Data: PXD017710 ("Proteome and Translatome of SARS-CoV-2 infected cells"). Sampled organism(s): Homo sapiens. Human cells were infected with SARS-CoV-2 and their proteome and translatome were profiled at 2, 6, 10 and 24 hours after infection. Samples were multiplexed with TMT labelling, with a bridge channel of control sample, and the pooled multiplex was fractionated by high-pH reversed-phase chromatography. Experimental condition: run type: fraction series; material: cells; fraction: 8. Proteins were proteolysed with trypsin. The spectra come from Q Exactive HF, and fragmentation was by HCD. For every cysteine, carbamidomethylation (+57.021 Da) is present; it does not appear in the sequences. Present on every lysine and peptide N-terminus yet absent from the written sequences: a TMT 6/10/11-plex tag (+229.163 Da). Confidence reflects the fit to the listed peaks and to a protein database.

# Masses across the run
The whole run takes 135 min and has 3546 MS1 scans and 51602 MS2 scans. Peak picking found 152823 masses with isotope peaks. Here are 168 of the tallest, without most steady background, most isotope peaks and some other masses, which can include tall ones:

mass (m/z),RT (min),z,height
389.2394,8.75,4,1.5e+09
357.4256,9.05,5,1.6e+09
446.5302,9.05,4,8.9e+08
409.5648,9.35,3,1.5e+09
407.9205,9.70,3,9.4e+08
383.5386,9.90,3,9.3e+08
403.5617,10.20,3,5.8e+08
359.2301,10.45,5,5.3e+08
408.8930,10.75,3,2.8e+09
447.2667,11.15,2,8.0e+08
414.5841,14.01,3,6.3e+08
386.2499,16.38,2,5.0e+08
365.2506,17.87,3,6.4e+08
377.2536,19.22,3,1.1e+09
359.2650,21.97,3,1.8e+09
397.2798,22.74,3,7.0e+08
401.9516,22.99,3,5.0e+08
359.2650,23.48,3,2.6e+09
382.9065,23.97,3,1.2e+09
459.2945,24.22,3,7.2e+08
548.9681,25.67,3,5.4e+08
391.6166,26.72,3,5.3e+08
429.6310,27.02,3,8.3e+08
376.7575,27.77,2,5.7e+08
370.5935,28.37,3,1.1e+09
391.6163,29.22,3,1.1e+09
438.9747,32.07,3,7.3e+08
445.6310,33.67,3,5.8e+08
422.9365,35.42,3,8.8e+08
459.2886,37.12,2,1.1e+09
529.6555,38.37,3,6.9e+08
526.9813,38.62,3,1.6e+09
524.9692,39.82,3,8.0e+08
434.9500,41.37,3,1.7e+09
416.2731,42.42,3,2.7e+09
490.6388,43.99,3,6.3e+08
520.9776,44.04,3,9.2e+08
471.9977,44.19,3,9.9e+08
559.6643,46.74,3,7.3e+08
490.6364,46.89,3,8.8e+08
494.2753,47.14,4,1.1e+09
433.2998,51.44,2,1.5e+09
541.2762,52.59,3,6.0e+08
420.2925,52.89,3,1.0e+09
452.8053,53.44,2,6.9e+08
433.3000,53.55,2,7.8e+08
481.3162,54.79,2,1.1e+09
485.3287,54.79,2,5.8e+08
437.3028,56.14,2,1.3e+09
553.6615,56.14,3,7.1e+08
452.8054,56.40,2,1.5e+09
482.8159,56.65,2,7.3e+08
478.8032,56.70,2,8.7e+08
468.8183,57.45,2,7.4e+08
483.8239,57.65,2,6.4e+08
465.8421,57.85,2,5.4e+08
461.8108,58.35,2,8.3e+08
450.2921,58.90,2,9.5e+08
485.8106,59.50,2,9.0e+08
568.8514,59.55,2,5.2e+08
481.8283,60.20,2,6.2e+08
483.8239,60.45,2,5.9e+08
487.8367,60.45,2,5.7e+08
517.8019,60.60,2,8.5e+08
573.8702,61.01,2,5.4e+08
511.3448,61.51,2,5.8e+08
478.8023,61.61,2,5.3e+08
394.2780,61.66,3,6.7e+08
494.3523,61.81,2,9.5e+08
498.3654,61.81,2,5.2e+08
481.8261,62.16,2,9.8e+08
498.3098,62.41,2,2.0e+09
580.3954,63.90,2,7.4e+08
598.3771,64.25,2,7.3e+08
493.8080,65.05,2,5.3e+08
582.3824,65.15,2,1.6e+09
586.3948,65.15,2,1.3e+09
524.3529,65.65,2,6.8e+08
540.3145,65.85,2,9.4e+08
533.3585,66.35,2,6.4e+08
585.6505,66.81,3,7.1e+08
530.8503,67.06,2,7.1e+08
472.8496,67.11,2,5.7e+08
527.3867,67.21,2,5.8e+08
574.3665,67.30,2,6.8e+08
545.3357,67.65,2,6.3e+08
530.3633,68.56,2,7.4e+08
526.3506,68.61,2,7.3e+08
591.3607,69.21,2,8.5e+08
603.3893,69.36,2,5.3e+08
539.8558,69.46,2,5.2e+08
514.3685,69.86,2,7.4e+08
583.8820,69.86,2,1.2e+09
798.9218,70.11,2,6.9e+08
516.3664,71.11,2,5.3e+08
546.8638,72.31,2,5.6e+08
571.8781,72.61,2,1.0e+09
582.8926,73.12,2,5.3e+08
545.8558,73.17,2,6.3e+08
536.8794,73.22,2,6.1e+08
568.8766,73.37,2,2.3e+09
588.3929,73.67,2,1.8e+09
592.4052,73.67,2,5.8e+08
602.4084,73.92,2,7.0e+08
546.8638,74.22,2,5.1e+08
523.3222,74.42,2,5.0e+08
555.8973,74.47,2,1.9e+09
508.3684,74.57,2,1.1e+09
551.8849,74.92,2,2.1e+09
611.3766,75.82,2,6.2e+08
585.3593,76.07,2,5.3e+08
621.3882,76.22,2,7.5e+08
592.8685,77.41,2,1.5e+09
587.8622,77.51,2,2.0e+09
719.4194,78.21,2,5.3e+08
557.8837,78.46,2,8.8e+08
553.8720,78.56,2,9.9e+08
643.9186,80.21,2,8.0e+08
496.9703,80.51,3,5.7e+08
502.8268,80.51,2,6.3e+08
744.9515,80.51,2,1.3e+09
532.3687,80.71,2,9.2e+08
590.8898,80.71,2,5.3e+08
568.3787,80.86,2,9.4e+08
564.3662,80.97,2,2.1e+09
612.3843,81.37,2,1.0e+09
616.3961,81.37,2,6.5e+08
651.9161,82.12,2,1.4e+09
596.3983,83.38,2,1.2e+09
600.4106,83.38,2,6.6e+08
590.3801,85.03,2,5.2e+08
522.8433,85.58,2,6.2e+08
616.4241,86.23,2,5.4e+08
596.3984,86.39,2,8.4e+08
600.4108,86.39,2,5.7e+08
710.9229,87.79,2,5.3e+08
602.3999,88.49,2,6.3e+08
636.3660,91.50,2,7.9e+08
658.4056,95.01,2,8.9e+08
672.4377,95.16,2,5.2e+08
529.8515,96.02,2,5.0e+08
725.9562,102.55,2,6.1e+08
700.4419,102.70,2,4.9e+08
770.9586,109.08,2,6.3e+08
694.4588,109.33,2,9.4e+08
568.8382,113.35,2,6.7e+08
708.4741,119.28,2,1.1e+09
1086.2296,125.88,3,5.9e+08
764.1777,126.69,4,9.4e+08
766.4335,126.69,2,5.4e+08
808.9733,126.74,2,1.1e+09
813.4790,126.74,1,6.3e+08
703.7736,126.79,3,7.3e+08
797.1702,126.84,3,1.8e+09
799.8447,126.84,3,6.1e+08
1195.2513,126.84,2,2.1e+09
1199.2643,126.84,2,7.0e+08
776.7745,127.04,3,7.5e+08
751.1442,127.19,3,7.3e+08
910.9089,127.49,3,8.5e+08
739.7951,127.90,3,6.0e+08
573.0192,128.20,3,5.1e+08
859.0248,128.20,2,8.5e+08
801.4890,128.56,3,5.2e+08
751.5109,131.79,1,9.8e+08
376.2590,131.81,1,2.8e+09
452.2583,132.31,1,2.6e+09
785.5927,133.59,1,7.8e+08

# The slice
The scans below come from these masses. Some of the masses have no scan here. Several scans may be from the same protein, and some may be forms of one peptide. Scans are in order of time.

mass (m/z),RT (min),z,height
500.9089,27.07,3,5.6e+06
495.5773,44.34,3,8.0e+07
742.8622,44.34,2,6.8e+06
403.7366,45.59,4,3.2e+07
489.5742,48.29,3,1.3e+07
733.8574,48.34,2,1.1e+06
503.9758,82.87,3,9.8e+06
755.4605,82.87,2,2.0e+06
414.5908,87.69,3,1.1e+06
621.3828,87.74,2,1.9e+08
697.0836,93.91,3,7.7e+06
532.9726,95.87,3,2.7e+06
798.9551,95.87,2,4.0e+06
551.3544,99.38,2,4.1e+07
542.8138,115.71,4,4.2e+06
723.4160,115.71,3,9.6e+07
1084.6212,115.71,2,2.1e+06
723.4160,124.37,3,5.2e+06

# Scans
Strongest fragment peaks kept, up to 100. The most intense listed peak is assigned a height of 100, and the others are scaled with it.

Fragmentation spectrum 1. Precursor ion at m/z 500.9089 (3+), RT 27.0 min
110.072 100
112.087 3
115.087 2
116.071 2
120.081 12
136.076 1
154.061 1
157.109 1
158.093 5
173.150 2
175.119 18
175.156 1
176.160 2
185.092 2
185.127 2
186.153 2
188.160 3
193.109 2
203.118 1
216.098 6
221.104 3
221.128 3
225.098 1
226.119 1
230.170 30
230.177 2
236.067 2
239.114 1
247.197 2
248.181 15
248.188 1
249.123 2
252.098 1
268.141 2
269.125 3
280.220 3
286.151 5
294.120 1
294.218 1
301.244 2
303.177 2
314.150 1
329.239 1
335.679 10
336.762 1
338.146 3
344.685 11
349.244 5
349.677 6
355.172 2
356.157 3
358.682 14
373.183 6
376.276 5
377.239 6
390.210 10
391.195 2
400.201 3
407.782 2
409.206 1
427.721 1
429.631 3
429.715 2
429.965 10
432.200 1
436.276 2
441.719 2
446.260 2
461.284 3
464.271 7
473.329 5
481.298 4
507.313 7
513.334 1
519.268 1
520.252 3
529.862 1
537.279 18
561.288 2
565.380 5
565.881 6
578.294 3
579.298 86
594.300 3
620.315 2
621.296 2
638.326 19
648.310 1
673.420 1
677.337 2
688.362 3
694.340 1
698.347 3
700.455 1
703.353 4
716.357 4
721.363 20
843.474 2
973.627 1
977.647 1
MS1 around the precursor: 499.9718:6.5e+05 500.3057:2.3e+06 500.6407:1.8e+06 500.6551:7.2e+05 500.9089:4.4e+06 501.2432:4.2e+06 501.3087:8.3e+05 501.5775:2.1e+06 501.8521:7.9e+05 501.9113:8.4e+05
Peptide candidates:
- FSDHM(ox)TFSQR - near certain
Fragment assignments: {"imm H": 110.07, "imm R-NH3": 112.09, "imm F": 120.08, "y1-H2O+": 157.11, "y1-NH3+": 158.09, "y1+": 175.12, "internal-SQ": 216.10, "internal-TF-CO": 221.13, "tag ion": 230.17, "internal-TF": 249.12, "y2-NH3+": 286.15, "y2+": 303.18, "a1+": 349.24, "b4-H2O++": 349.68, "b4++": 358.68, "y3-NH3+": 373.18, "b1+": 377.24, "y3+": 390.21, "b5++": 432.20, "a2+": 436.28, "b2-H2O+": 446.26, "b2+": 464.27, "y4-H2O+": 519.27, "y4-NH3+": 520.25, "y4+": 537.28, "b3-H2O+": 561.29, "b3+": 579.30, "y5-H2O+": 620.32, "y5-NH3+": 621.30, "y5+": 638.33, "a4+": 688.36, "b4-H2O+": 698.35, "b4+": 716.36, "y6-CH4SO+": 721.36}

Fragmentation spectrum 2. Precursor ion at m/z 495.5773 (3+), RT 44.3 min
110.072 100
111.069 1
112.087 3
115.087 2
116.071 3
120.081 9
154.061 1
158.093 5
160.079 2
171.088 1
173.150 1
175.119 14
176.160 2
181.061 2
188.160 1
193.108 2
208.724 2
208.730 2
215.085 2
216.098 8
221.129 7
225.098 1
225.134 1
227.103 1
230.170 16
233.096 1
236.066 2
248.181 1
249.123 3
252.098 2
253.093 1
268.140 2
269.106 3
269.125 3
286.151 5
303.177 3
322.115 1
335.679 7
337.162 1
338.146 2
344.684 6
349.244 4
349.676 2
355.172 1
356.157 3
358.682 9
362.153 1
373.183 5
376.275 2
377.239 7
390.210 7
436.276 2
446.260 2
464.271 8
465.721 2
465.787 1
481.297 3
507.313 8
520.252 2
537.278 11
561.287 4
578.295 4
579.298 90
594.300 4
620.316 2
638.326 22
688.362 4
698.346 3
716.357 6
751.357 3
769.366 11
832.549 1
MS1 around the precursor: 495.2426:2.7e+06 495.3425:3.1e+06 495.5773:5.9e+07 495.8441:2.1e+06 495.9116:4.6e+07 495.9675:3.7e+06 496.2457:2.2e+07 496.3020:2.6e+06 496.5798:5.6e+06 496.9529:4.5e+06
Relative to scan 1, this peptide measures about 15.99 Da lighter. Recurring here: scan 1's b3+, b4+, b4++, y1+, y2+, y3+, y4+ and y5+.
Peptide candidates:
- FSDHMTFSQR - near certain
Fragment assignments: {"imm H": 110.07, "imm R-NH3": 112.09, "imm F": 120.08, "y1-NH3+": 158.09, "y1+": 175.12, "internal-MT-H2O": 215.09, "internal-SQ": 216.10, "internal-TF-CO": 221.13, "internal-DH-CO": 225.10, "tag ion": 230.17, "internal-MT": 233.10, "internal-TF": 249.12, "internal-DH": 253.09, "internal-HM": 269.11, "y2-NH3+": 286.15, "y2+": 303.18, "a1+": 349.24, "b4-H2O++": 349.68, "b4++": 358.68, "y3-NH3+": 373.18, "b1+": 377.24, "y3+": 390.21, "a2+": 436.28, "b2-H2O+": 446.26, "b2+": 464.27, "b6-H2O++": 465.72, "y4-NH3+": 520.25, "y4+": 537.28, "b3-H2O+": 561.29, "b3+": 579.30, "y5-H2O+": 620.32, "y5+": 638.33, "a4+": 688.36, "b4-H2O+": 698.35, "b4+": 716.36, "y6-H2O+": 751.36, "y6+": 769.37}

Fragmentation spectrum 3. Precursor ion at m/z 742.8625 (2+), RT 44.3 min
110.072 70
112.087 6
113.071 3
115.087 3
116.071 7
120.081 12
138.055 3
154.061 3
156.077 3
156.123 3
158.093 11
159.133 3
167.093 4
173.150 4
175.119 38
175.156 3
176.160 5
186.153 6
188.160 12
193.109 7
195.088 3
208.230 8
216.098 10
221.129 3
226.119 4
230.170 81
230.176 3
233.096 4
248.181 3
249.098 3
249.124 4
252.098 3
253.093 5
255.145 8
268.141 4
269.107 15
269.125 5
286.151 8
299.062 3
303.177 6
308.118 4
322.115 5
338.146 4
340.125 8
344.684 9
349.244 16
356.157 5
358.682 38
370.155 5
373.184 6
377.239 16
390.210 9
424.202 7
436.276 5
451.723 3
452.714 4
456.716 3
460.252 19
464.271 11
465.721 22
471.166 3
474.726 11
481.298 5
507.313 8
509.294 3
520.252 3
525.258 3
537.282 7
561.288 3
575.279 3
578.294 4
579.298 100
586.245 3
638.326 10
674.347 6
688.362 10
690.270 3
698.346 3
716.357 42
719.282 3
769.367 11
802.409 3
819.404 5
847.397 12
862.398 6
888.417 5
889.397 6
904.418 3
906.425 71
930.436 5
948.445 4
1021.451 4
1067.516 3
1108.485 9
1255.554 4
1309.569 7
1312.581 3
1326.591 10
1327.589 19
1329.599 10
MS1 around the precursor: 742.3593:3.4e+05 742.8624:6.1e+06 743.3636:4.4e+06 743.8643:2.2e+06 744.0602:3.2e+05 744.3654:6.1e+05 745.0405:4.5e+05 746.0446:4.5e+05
Same neutral mass as scan 2, in a different charge state and at about the same time. The peaks in common include scan 2's b3+, b4+, y1+, y2+, y3+, y4+, y5+ and y6+.
Peptide candidates:
- FSDHMTFSQR - near certain
Fragment assignments: {"imm H": 110.07, "imm R-NH3": 112.09, "imm F": 120.08, "y1-NH3+": 158.09, "y1+": 175.12, "internal-SQ": 216.10, "internal-TF-CO": 221.13, "tag ion": 230.17, "internal-MT": 233.10, "internal-TF": 249.12, "internal-DH": 253.09, "internal-HM": 269.11, "y2-NH3+": 286.15, "y2+": 303.18, "internal-SDH-H2O": 322.12, "internal-SDH": 340.13, "a1+": 349.24, "internal-HMT": 370.16, "y3-NH3+": 373.18, "b1+": 377.24, "y3+": 390.21, "b5++": 424.20, "a2+": 436.28, "b2+": 464.27, "b6-H2O++": 465.72, "internal-SDHM": 471.17, "b6++": 474.73, "y4-NH3+": 520.25, "y4+": 537.28, "b3-H2O+": 561.29, "b3+": 579.30, "y5+": 638.33, "a4+": 688.36, "b4-H2O+": 698.35, "b4+": 716.36, "y6+": 769.37, "a5+": 819.40, "b5+": 847.40, "y7-H2O+": 888.42, "y7-NH3+": 889.40, "y7+": 906.43, "b6-H2O+": 930.44, "b6+": 948.45, "y8+": 1021.45, "y9+": 1108.49}

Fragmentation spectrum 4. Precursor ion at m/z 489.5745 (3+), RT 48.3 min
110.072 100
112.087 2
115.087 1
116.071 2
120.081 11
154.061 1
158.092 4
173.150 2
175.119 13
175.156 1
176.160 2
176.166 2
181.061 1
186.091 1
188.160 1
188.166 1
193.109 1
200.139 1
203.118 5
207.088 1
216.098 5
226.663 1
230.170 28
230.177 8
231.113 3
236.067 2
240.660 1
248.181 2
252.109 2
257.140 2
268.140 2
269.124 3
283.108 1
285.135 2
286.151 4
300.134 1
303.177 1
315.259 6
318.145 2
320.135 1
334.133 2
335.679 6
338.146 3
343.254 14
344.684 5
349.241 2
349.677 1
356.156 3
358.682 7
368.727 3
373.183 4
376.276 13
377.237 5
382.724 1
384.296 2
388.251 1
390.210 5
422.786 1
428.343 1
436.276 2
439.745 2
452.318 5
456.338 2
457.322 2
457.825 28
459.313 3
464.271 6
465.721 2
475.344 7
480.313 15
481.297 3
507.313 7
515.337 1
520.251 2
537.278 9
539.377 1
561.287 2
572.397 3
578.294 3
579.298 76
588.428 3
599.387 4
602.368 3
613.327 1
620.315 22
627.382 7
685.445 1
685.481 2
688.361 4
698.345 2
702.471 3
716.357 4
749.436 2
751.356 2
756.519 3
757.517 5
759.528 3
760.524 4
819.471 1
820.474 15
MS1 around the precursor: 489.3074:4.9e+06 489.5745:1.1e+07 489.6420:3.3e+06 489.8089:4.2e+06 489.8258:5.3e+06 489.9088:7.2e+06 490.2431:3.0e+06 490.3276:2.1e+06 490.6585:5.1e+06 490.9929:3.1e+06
Relative to scan 2, the neutral mass is about 18.01 Da lighter. Shared peaks include that scan's b2+, b3+, b4+, b4++, y1+, y2+, y3+ and y4+. Moved by the same mass: scan 2's y5+ to 620.32, y6+ to 751.36.
Peptide candidates:
- FSDHMT(-h2o)FSQR - very likely
Fragment assignments: {"imm H": 110.07, "imm R-NH3": 112.09, "imm F": 120.08, "y1-NH3+": 158.09, "y1+": 175.12, "internal-T(-h2o)F-CO": 203.12, "internal-SQ": 216.10, "tag ion": 230.17, "internal-T(-h2o)F": 231.11, "y2-NH3+": 286.15, "internal-T(-h2o)FS-H2O": 300.13, "y2+": 303.18, "internal-T(-h2o)FS": 318.15, "a1+": 349.24, "b4-H2O++": 349.68, "b4++": 358.68, "y3-NH3+": 373.18, "b1+": 377.24, "y3+": 390.21, "a2+": 436.28, "b2+": 464.27, "b6++": 465.72, "y4-NH3+": 520.25, "y4+": 537.28, "b3-H2O+": 561.29, "b3+": 579.30, "y5+": 620.32, "a4+": 688.36, "b4-H2O+": 698.35, "b4+": 716.36, "y6+": 751.36}

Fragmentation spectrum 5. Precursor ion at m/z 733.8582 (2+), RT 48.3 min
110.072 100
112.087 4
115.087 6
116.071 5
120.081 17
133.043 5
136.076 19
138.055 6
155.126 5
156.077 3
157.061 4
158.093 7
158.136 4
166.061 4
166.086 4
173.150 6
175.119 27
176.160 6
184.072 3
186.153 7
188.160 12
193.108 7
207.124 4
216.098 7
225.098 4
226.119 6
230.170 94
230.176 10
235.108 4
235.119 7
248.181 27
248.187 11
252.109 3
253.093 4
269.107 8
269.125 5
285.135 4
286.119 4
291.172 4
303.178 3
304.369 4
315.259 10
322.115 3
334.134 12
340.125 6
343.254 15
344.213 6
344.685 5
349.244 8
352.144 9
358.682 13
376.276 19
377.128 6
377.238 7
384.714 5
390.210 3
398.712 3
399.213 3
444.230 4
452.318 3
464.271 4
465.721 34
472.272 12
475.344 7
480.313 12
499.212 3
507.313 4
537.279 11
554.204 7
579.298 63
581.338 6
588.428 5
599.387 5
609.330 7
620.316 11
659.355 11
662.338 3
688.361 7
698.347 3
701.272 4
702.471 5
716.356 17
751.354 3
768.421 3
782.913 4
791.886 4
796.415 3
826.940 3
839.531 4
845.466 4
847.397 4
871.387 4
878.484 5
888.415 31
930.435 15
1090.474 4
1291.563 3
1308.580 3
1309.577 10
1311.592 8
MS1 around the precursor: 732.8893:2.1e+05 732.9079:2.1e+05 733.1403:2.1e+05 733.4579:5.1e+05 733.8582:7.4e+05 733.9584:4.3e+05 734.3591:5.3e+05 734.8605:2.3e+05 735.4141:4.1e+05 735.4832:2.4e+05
The same neutral mass as scan 4, in a different charge state and at about the same time. Shared peaks include scan 4's b4+, b6++, y1+, y2+, y3+, y4+, y5+ and y6+.
Peptide candidates:
- FSDHMT(-h2o)FSQR - very likely
Fragment assignments: {"imm H": 110.07, "imm R-NH3": 112.09, "imm F": 120.08, "y1-NH3+": 158.09, "y1+": 175.12, "tag ion": 230.17, "y2+": 303.18, "internal-SDH-H2O": 322.12, "internal-HMT(-h2o)-H2O": 334.13, "internal-SDH": 340.13, "a1+": 349.24, "internal-HMT(-h2o)": 352.14, "b1+": 377.24, "y3+": 390.21, "b2+": 464.27, "b6++": 465.72, "internal-HMT(-h2o)F": 499.21, "y4+": 537.28, "b3+": 579.30, "y5+": 620.32, "a4+": 688.36, "b4-H2O+": 698.35, "b4+": 716.36, "y6+": 751.35, "b5+": 847.40, "y7-NH3+": 871.39, "y7+": 888.42, "b6+": 930.44, "y9+": 1090.47}

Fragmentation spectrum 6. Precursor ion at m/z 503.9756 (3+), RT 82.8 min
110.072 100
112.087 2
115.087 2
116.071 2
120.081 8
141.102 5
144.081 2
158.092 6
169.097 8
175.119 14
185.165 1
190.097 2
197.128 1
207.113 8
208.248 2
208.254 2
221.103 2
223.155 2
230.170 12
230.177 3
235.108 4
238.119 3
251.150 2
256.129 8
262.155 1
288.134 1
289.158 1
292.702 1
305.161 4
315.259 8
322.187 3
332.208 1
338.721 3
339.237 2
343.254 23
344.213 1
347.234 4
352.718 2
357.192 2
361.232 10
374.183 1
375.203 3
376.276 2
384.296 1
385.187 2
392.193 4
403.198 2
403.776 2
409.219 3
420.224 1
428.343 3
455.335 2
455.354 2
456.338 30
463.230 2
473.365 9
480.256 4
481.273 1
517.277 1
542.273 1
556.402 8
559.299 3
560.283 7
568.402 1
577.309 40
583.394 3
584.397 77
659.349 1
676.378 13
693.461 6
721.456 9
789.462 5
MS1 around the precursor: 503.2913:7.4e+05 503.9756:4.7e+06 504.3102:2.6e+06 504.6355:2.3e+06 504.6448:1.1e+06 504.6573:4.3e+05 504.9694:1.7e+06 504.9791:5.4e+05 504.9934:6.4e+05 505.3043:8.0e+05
Peptide candidates:
- IIQHLVPASFR - near certain
Fragment assignments: {"imm H": 110.07, "imm R-NH3": 112.09, "imm F": 120.08, "internal-PA-CO": 141.10, "y1-NH3+": 158.09, "internal-PA": 169.10, "y1+": 175.12, "internal-VP": 197.13, "internal-SF-CO": 207.11, "internal-HL-CO": 223.16, "tag ion": 230.17, "internal-SF": 235.11, "internal-PAS-H2O": 238.12, "internal-HL": 251.15, "internal-PAS": 256.13, "y5++": 289.16, "y2-NH3+": 305.16, "a1+": 315.26, "y2+": 322.19, "b1+": 343.25, "b4-NH3++": 352.72, "b4++": 361.23, "y3-NH3+": 392.19, "internal-PASF": 403.20, "y3+": 409.22, "a2+": 428.34, "b2+": 456.34, "y4-NH3+": 463.23, "y4+": 480.26, "a3+": 556.40, "y5-H2O+": 559.30, "y5-NH3+": 560.28, "y5+": 577.31, "b3+": 584.40, "y6-NH3+": 659.35, "y6+": 676.38, "a4+": 693.46, "b4+": 721.46, "y7+": 789.46}

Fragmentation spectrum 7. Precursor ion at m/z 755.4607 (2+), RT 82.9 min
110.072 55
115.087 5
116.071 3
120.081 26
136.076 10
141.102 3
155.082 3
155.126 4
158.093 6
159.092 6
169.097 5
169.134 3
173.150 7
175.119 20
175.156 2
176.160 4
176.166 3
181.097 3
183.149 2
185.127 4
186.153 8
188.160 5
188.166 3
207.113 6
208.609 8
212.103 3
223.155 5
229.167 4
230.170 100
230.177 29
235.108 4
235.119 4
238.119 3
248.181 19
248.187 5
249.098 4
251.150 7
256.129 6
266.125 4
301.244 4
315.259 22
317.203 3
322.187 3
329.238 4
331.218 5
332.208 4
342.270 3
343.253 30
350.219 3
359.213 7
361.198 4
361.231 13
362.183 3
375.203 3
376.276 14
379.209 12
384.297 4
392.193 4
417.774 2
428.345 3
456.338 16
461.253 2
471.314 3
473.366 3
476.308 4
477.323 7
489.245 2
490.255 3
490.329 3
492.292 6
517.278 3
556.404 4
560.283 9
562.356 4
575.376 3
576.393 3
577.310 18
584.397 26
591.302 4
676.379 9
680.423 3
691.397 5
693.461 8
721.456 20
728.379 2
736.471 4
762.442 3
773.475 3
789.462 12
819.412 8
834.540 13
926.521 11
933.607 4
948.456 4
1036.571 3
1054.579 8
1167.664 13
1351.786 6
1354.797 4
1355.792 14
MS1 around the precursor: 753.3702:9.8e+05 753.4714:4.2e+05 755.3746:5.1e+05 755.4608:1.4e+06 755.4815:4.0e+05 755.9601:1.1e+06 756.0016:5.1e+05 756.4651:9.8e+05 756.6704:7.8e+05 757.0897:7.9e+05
The same neutral mass as scan 6, in a different charge state and at about the same time. Recurring here: scan 6's b2+, b3+, b4+, y1+, y2+, y5+, y6+ and y7+.
Peptide candidates:
- IIQHLVPASFR - near certain
Fragment assignments: {"imm H": 110.07, "imm F": 120.08, "internal-PA-CO": 141.10, "y1-NH3+": 158.09, "internal-PA": 169.10, "y1+": 175.12, "internal-SF-CO": 207.11, "internal-HL-CO": 223.16, "tag ion": 230.17, "internal-SF": 235.11, "internal-PAS-H2O": 238.12, "internal-HL": 251.15, "internal-PAS": 256.13, "internal-QH": 266.13, "a1+": 315.26, "y2+": 322.19, "b1+": 343.25, "internal-HLV": 350.22, "internal-IQH": 379.21, "y3-NH3+": 392.19, "b5++": 417.77, "a2+": 428.35, "b2+": 456.34, "internal-IQHL": 492.29, "a3+": 556.40, "y5-NH3+": 560.28, "y5+": 577.31, "b3+": 584.40, "y6+": 676.38, "a4+": 693.46, "b4+": 721.46, "y7+": 789.46, "b5+": 834.54, "y8+": 926.52, "b6+": 933.61, "y9-H2O+": 1036.57, "y9+": 1054.58, "y10+": 1167.66}

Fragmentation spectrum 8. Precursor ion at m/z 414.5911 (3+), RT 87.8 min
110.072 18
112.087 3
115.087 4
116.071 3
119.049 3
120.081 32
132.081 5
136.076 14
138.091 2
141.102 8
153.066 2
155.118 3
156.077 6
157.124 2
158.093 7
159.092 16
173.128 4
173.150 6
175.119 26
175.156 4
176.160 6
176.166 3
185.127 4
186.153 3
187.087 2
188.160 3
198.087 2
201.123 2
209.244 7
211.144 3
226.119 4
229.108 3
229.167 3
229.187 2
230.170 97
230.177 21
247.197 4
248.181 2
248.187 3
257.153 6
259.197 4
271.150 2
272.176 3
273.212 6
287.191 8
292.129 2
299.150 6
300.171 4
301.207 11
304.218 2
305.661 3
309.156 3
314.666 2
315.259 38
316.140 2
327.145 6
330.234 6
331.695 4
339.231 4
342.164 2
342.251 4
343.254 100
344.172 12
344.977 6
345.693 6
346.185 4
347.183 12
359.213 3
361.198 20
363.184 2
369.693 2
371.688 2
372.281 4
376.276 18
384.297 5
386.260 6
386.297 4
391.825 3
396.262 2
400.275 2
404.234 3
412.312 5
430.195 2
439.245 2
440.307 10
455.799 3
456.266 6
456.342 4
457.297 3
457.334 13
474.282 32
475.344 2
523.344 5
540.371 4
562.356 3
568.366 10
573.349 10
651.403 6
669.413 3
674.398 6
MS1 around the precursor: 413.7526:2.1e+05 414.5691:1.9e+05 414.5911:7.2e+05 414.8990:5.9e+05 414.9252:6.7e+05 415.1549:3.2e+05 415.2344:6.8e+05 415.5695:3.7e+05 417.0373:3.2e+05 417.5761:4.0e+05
Peptide candidates:
- IPQTVLWR - near certain
Fragment assignments: {"imm R-NH3": 112.09, "y1-NH3+": 158.09, "imm W": 159.09, "y1+": 175.12, "tag ion": 230.17, "a1+": 315.26, "b1+": 343.25, "y2-NH3+": 344.17, "y2+": 361.20, "a2+": 412.31, "b2+": 440.31, "y3+": 474.28, "a3+": 540.37, "b3+": 568.37, "y4+": 573.35, "b4-H2O+": 651.40, "b4+": 669.41, "y5+": 674.40}

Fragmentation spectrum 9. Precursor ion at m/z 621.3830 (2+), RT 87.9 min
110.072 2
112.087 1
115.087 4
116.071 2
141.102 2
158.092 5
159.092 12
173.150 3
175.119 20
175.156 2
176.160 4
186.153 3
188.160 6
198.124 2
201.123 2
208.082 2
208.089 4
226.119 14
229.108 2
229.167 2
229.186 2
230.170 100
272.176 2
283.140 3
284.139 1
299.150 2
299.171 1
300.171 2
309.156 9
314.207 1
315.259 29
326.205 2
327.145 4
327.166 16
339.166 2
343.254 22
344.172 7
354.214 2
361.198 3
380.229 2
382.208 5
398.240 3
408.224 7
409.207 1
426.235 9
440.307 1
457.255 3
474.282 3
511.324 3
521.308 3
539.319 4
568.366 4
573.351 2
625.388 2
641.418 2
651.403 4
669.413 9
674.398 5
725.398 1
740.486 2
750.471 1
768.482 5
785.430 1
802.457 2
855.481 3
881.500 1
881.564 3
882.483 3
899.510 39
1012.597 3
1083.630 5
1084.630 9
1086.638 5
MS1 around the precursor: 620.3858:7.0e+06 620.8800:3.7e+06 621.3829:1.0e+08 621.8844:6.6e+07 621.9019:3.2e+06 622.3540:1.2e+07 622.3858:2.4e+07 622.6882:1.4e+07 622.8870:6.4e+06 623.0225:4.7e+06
The same neutral mass as scan 8, in a different charge state and at about the same time. The peaks in common include that scan's b2+, b3+, b4+, y1+, y2+, y3+, y4+ and y5+.
Peptide candidates:
- IPQTVLWR - near certain
Fragment assignments: {"imm R-NH3": 112.09, "y1-NH3+": 158.09, "imm W": 159.09, "y1+": 175.12, "internal-PQ-CO": 198.12, "internal-TV": 201.12, "internal-PQ": 226.12, "tag ion": 230.17, "internal-LW-CO": 272.18, "internal-LW": 300.17, "internal-PQT-H2O": 309.16, "internal-TVL": 314.21, "a1+": 315.26, "internal-PQT": 327.17, "b1+": 343.25, "y2-NH3+": 344.17, "y2+": 361.20, "internal-PQTV": 426.24, "b2+": 440.31, "y3-NH3+": 457.26, "y3+": 474.28, "internal-PQTVL": 539.32, "b3+": 568.37, "y4+": 573.35, "a4+": 641.42, "b4-H2O+": 651.40, "b4+": 669.41, "y5+": 674.40, "internal-PQTVLW": 725.40, "a5+": 740.49, "b5-H2O+": 750.47, "b5+": 768.48, "y6-NH3+": 785.43, "y6+": 802.46, "y7-H2O+": 881.50, "b6+": 881.56, "y7-NH3+": 882.48, "y7+": 899.51}

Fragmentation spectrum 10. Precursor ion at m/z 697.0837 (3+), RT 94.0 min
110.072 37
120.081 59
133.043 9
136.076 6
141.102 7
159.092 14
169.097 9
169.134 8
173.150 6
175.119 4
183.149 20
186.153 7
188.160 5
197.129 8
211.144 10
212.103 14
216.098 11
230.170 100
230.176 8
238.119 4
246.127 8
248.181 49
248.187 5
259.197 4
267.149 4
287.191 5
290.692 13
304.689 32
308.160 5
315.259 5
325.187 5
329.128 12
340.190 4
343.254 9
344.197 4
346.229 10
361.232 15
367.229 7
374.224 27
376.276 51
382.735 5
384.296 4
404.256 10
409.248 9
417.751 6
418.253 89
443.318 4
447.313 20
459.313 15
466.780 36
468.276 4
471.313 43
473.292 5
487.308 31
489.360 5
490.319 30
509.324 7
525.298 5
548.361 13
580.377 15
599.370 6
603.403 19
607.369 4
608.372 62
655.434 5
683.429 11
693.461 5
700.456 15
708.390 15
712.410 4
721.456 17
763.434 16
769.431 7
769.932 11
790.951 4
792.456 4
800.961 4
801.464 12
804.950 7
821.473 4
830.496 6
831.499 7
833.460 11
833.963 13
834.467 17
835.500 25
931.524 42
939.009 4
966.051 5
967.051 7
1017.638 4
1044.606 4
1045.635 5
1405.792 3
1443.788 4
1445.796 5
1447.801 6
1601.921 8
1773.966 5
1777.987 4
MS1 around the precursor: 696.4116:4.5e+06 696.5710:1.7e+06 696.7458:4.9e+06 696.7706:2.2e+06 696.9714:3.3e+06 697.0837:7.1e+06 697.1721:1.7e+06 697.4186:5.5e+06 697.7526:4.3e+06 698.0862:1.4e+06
Peptide candidates:
- LQHINPLLPACLNK - near certain
Fragment assignments: {"imm H": 110.07, "imm C(cam)": 133.04, "internal-PA-CO": 141.10, "internal-PA": 169.10, "internal-PL-CO": 183.15, "internal-PL": 211.14, "internal-NP": 212.10, "tag ion": 230.17, "b3++": 304.69, "a1+": 315.26, "internal-INP": 325.19, "internal-PAC": 329.13, "b1+": 343.25, "b4++": 361.23, "y1+": 376.28, "b5-H2O++": 409.25, "b5++": 418.25, "a2+": 443.32, "b6++": 466.78, "b2+": 471.31, "y2-NH3+": 473.29, "y2+": 490.32, "a3+": 580.38, "y3+": 603.40, "b3+": 608.37, "a4+": 693.46, "b4+": 721.46, "y4+": 763.43, "y5+": 834.47, "b5+": 835.50, "y6+": 931.52, "a7+": 1017.64, "y7+": 1044.61, "b7+": 1045.64}

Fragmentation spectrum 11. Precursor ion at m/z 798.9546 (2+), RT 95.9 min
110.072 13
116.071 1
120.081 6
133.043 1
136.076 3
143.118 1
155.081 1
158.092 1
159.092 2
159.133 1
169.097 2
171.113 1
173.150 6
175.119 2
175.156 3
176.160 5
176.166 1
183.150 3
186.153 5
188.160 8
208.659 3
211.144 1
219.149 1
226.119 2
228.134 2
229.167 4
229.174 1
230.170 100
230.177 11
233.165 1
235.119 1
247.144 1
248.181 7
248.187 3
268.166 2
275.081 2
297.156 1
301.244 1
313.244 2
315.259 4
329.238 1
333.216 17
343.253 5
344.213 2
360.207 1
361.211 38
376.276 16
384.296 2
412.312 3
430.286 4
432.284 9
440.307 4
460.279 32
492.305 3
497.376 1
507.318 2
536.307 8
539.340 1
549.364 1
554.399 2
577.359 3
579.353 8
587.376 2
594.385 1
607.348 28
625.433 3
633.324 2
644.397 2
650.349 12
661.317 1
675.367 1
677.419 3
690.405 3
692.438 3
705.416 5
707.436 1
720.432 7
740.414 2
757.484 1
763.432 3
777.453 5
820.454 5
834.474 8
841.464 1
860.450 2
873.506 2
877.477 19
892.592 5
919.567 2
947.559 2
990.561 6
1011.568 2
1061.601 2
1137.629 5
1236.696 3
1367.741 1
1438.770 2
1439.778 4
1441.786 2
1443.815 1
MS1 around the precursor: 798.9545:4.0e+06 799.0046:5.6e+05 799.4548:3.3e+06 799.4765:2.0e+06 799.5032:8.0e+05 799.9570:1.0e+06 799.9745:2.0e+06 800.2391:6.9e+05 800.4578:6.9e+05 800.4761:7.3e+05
Peptide candidates:
- MVFIGGINCK - near certain
Fragment assignments: {"imm F": 120.08, "imm C(cam)": 133.04, "internal-IG-CO": 143.12, "internal-IG": 171.11, "internal-VF-CO": 219.15, "internal-IN": 228.13, "tag ion": 230.17, "internal-VF": 247.14, "internal-NC": 275.08, "a1+": 333.22, "b1+": 361.21, "y1+": 376.28, "a2+": 432.28, "b2+": 460.28, "y2+": 536.31, "a3+": 579.35, "b3+": 607.35, "y3-NH3+": 633.32, "y3+": 650.35, "a4+": 692.44, "b4+": 720.43, "y4+": 763.43, "b5+": 777.45, "y5+": 820.45, "b6+": 834.47, "y6-NH3+": 860.45, "y6+": 877.48, "a7+": 919.57, "b7+": 947.56, "y7+": 990.56, "b8+": 1061.60, "y8+": 1137.63, "y9+": 1236.70}

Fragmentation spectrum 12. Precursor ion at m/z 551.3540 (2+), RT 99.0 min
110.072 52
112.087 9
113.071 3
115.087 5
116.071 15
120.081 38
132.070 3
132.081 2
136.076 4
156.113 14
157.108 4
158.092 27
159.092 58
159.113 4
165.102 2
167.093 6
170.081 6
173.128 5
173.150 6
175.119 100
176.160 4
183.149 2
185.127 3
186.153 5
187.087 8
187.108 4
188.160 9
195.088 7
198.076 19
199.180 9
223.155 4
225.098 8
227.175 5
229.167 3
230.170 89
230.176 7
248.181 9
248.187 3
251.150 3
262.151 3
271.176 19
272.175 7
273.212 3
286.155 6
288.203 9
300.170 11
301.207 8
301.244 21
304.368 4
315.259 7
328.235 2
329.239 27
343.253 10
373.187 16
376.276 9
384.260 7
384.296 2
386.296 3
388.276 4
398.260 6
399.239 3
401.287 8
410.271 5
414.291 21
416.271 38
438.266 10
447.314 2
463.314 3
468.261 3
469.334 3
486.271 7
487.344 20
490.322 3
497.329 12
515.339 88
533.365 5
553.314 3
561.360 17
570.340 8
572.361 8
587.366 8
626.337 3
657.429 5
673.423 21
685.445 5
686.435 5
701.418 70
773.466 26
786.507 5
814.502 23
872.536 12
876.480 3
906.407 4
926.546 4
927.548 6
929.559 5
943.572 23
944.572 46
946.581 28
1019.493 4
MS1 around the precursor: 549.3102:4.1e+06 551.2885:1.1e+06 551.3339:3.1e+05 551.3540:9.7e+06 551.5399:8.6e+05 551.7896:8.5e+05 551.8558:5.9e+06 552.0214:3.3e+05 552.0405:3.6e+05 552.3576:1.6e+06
Peptide candidates:
- VSVWLLR - near certain
Fragment assignments: {"imm R-NH3": 112.09, "y1-H2O+": 157.11, "y1-NH3+": 158.09, "imm W": 159.09, "internal-SV-CO": 159.11, "y1+": 175.12, "internal-SV": 187.11, "internal-LL-CO": 199.18, "internal-LL": 227.18, "tag ion": 230.17, "y2-NH3+": 271.18, "internal-WL-CO": 272.18, "internal-VW": 286.16, "y2+": 288.20, "internal-WL": 300.17, "a1+": 301.24, "b1+": 329.24, "internal-SVW": 373.19, "y3-NH3+": 384.26, "a2+": 388.28, "b2-H2O+": 398.26, "internal-VWL": 399.24, "y3+": 401.29, "b2+": 416.27, "internal-SVWL": 486.27, "a3+": 487.34, "b3-H2O+": 497.33, "b3+": 515.34, "y4-NH3+": 570.34, "y4+": 587.37, "a4+": 673.42, "y5+": 686.44, "b4+": 701.42, "y6+": 773.47, "a5+": 786.51, "b5+": 814.50}

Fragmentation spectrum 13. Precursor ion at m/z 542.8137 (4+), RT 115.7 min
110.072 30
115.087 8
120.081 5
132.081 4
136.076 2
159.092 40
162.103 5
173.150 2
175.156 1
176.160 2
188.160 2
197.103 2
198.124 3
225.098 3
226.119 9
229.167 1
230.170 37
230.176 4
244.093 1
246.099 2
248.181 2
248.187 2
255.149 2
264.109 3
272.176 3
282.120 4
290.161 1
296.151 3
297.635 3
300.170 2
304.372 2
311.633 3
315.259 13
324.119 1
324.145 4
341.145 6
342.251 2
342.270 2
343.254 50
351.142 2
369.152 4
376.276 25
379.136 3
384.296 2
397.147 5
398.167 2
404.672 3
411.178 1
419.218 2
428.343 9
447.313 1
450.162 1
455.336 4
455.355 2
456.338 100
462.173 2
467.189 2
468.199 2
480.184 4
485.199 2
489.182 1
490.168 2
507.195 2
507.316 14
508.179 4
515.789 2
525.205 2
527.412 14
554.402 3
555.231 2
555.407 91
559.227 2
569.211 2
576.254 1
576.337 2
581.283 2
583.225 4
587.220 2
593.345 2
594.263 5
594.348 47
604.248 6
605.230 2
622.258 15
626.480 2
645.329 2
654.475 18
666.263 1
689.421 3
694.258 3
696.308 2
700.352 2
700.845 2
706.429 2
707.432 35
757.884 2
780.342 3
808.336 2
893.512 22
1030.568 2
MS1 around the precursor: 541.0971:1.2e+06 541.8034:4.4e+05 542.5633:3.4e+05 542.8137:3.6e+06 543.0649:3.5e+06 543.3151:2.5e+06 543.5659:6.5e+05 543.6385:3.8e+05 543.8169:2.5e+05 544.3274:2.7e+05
Peptide candidates:
- LLVVPQDGSHWLSMK - near certain
Fragment assignments: {"imm H": 110.07, "imm W": 159.09, "internal-SH-CO": 197.10, "internal-PQ-CO": 198.12, "internal-SH": 225.10, "internal-PQ": 226.12, "tag ion": 230.17, "internal-QD": 244.09, "internal-GSH-H2O": 264.11, "internal-WL-CO": 272.18, "internal-GSH": 282.12, "internal-HW-CO": 296.15, "internal-WL": 300.17, "a1+": 315.26, "internal-HW": 324.15, "internal-PQD": 341.15, "b1+": 343.25, "y1+": 376.28, "internal-DGSH": 397.15, "internal-PQDG": 398.17, "internal-SHW": 411.18, "a2+": 428.34, "b2+": 456.34, "internal-GSHW": 468.20, "internal-PQDGS": 485.20, "y2+": 507.32, "y6++": 515.79, "a3+": 527.41, "b3+": 555.41, "y3-H2O+": 576.34, "y3+": 594.35, "internal-PQDGSH": 622.26, "a4+": 626.48, "y9++": 645.33, "b4+": 654.48, "y4-H2O+": 689.42, "y10-H2O++": 700.35, "y10-NH3++": 700.85, "y4+": 707.43, "y11++": 757.88, "y5+": 893.51, "y6+": 1030.57}

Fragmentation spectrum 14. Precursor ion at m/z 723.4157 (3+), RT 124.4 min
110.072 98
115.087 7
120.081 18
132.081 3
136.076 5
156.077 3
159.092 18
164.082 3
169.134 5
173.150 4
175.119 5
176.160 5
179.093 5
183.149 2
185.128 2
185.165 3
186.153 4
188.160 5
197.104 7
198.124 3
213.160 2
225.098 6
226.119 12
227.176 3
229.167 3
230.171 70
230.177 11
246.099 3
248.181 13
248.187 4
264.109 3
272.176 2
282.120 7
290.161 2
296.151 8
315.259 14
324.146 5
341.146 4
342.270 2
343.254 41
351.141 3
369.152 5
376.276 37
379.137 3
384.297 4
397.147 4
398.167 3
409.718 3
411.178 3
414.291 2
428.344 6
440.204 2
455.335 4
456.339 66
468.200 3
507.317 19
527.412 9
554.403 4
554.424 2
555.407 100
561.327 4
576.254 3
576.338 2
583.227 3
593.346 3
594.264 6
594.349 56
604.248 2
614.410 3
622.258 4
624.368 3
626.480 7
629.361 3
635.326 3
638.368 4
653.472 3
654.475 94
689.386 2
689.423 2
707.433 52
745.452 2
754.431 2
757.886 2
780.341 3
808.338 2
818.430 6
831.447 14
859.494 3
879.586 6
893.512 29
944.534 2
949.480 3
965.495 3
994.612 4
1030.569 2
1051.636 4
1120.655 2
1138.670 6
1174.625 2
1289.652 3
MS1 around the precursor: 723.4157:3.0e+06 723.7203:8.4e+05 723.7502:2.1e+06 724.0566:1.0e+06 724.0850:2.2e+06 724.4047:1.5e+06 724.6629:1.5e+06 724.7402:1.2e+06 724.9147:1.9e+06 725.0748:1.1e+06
The same neutral mass as scan 13, at another charge, but 9 min later. The peaks in common include that scan's b4+, y1+, y2+, y3+, y4+, y5+, y6+ and y11++.
Peptide candidates:
- LLVVPQDGSHWLSMK - near certain
Fragment assignments: {"imm H": 110.07, "imm W": 159.09, "internal-LV-CO": 185.17, "internal-SH-CO": 197.10, "internal-PQ-CO": 198.12, "internal-LV": 213.16, "internal-SH": 225.10, "internal-PQ": 226.12, "tag ion": 230.17, "internal-GSH-H2O": 264.11, "internal-GSH": 282.12, "internal-HW-CO": 296.15, "a1+": 315.26, "internal-HW": 324.15, "internal-PQD": 341.15, "b1+": 343.25, "y1+": 376.28, "internal-DGSH": 397.15, "internal-PQDG": 398.17, "internal-SHW": 411.18, "a2+": 428.34, "b2+": 456.34, "internal-GSHW": 468.20, "y2+": 507.32, "a3+": 527.41, "b3+": 555.41, "y3-H2O+": 576.34, "y3+": 594.35, "internal-PQDGSH": 622.26, "a4+": 626.48, "b10-H2O++": 629.36, "b10++": 638.37, "b4+": 654.48, "y4-H2O+": 689.42, "y4+": 707.43, "y11++": 757.89, "b6+": 879.59, "y5+": 893.51, "b7+": 994.61, "y6+": 1030.57, "b8+": 1051.64, "b9-H2O+": 1120.66, "b9+": 1138.67, "y8+": 1174.63, "y9+": 1289.65}
Apparently also in the isolation window: LAM(ox)QEFM(ox)ILPVGAANFR, 3+, precursor 723.72. Ions: y1+ 175.12, b2+ 414.29, b3+ 561.33, y6+ 635.33, b4+ 689.39, b5+ 818.43, y8+ 831.45, y9+ 944.53, b6+ 965.50

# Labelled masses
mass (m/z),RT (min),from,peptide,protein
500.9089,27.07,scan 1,FSDHM(ox)TFSQR,UGT1A6
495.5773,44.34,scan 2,FSDHMTFSQR,UGT1A6
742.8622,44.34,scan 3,FSDHMTFSQR,UGT1A6
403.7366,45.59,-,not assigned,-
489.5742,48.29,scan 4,FSDHMT(-h2o)FSQR,UGT1A6
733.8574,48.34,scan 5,FSDHMT(-h2o)FSQR,UGT1A6
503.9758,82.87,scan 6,IIQHLVPASFR,MCMBP
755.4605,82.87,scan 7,IIQHLVPASFR,MCMBP
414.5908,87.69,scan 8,IPQTVLWR,UGT1A6 (or a close relative)
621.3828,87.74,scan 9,IPQTVLWR,UGT1A6 (or a close relative)
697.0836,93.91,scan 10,LQHINPLLPACLNK,MCMBP
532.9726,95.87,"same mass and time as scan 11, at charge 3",MVFIGGINCK,UGT1A6
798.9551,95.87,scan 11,MVFIGGINCK,UGT1A6
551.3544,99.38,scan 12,VSVWLLR,UGT1A6
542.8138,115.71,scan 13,LLVVPQDGSHWLSMK,UGT1A6
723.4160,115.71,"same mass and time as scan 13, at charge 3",LLVVPQDGSHWLSMK,UGT1A6
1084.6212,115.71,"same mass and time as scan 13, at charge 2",LLVVPQDGSHWLSMK,UGT1A6
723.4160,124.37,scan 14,LLVVPQDGSHWLSMK,UGT1A6

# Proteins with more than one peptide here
- Scans 1, 2, 3, 4, 5, 8, 9, 11, 12, 13 and 14: 5 peptides of UDP-glucuronosyltransferase 1A6 (UGT1A6, P19224). These scans cover residues 29-43, 199-208, 250-256, 271-280 and 328-335 of its 532 residues. 1 of the peptides could also come from a close relative.
- Scans 6, 7 and 10: 2 peptides of Mini-chromosome maintenance complex-binding protein (MCMBP, Q9BTE3). These scans cover residues 315-328 and 409-419 of its 642 residues.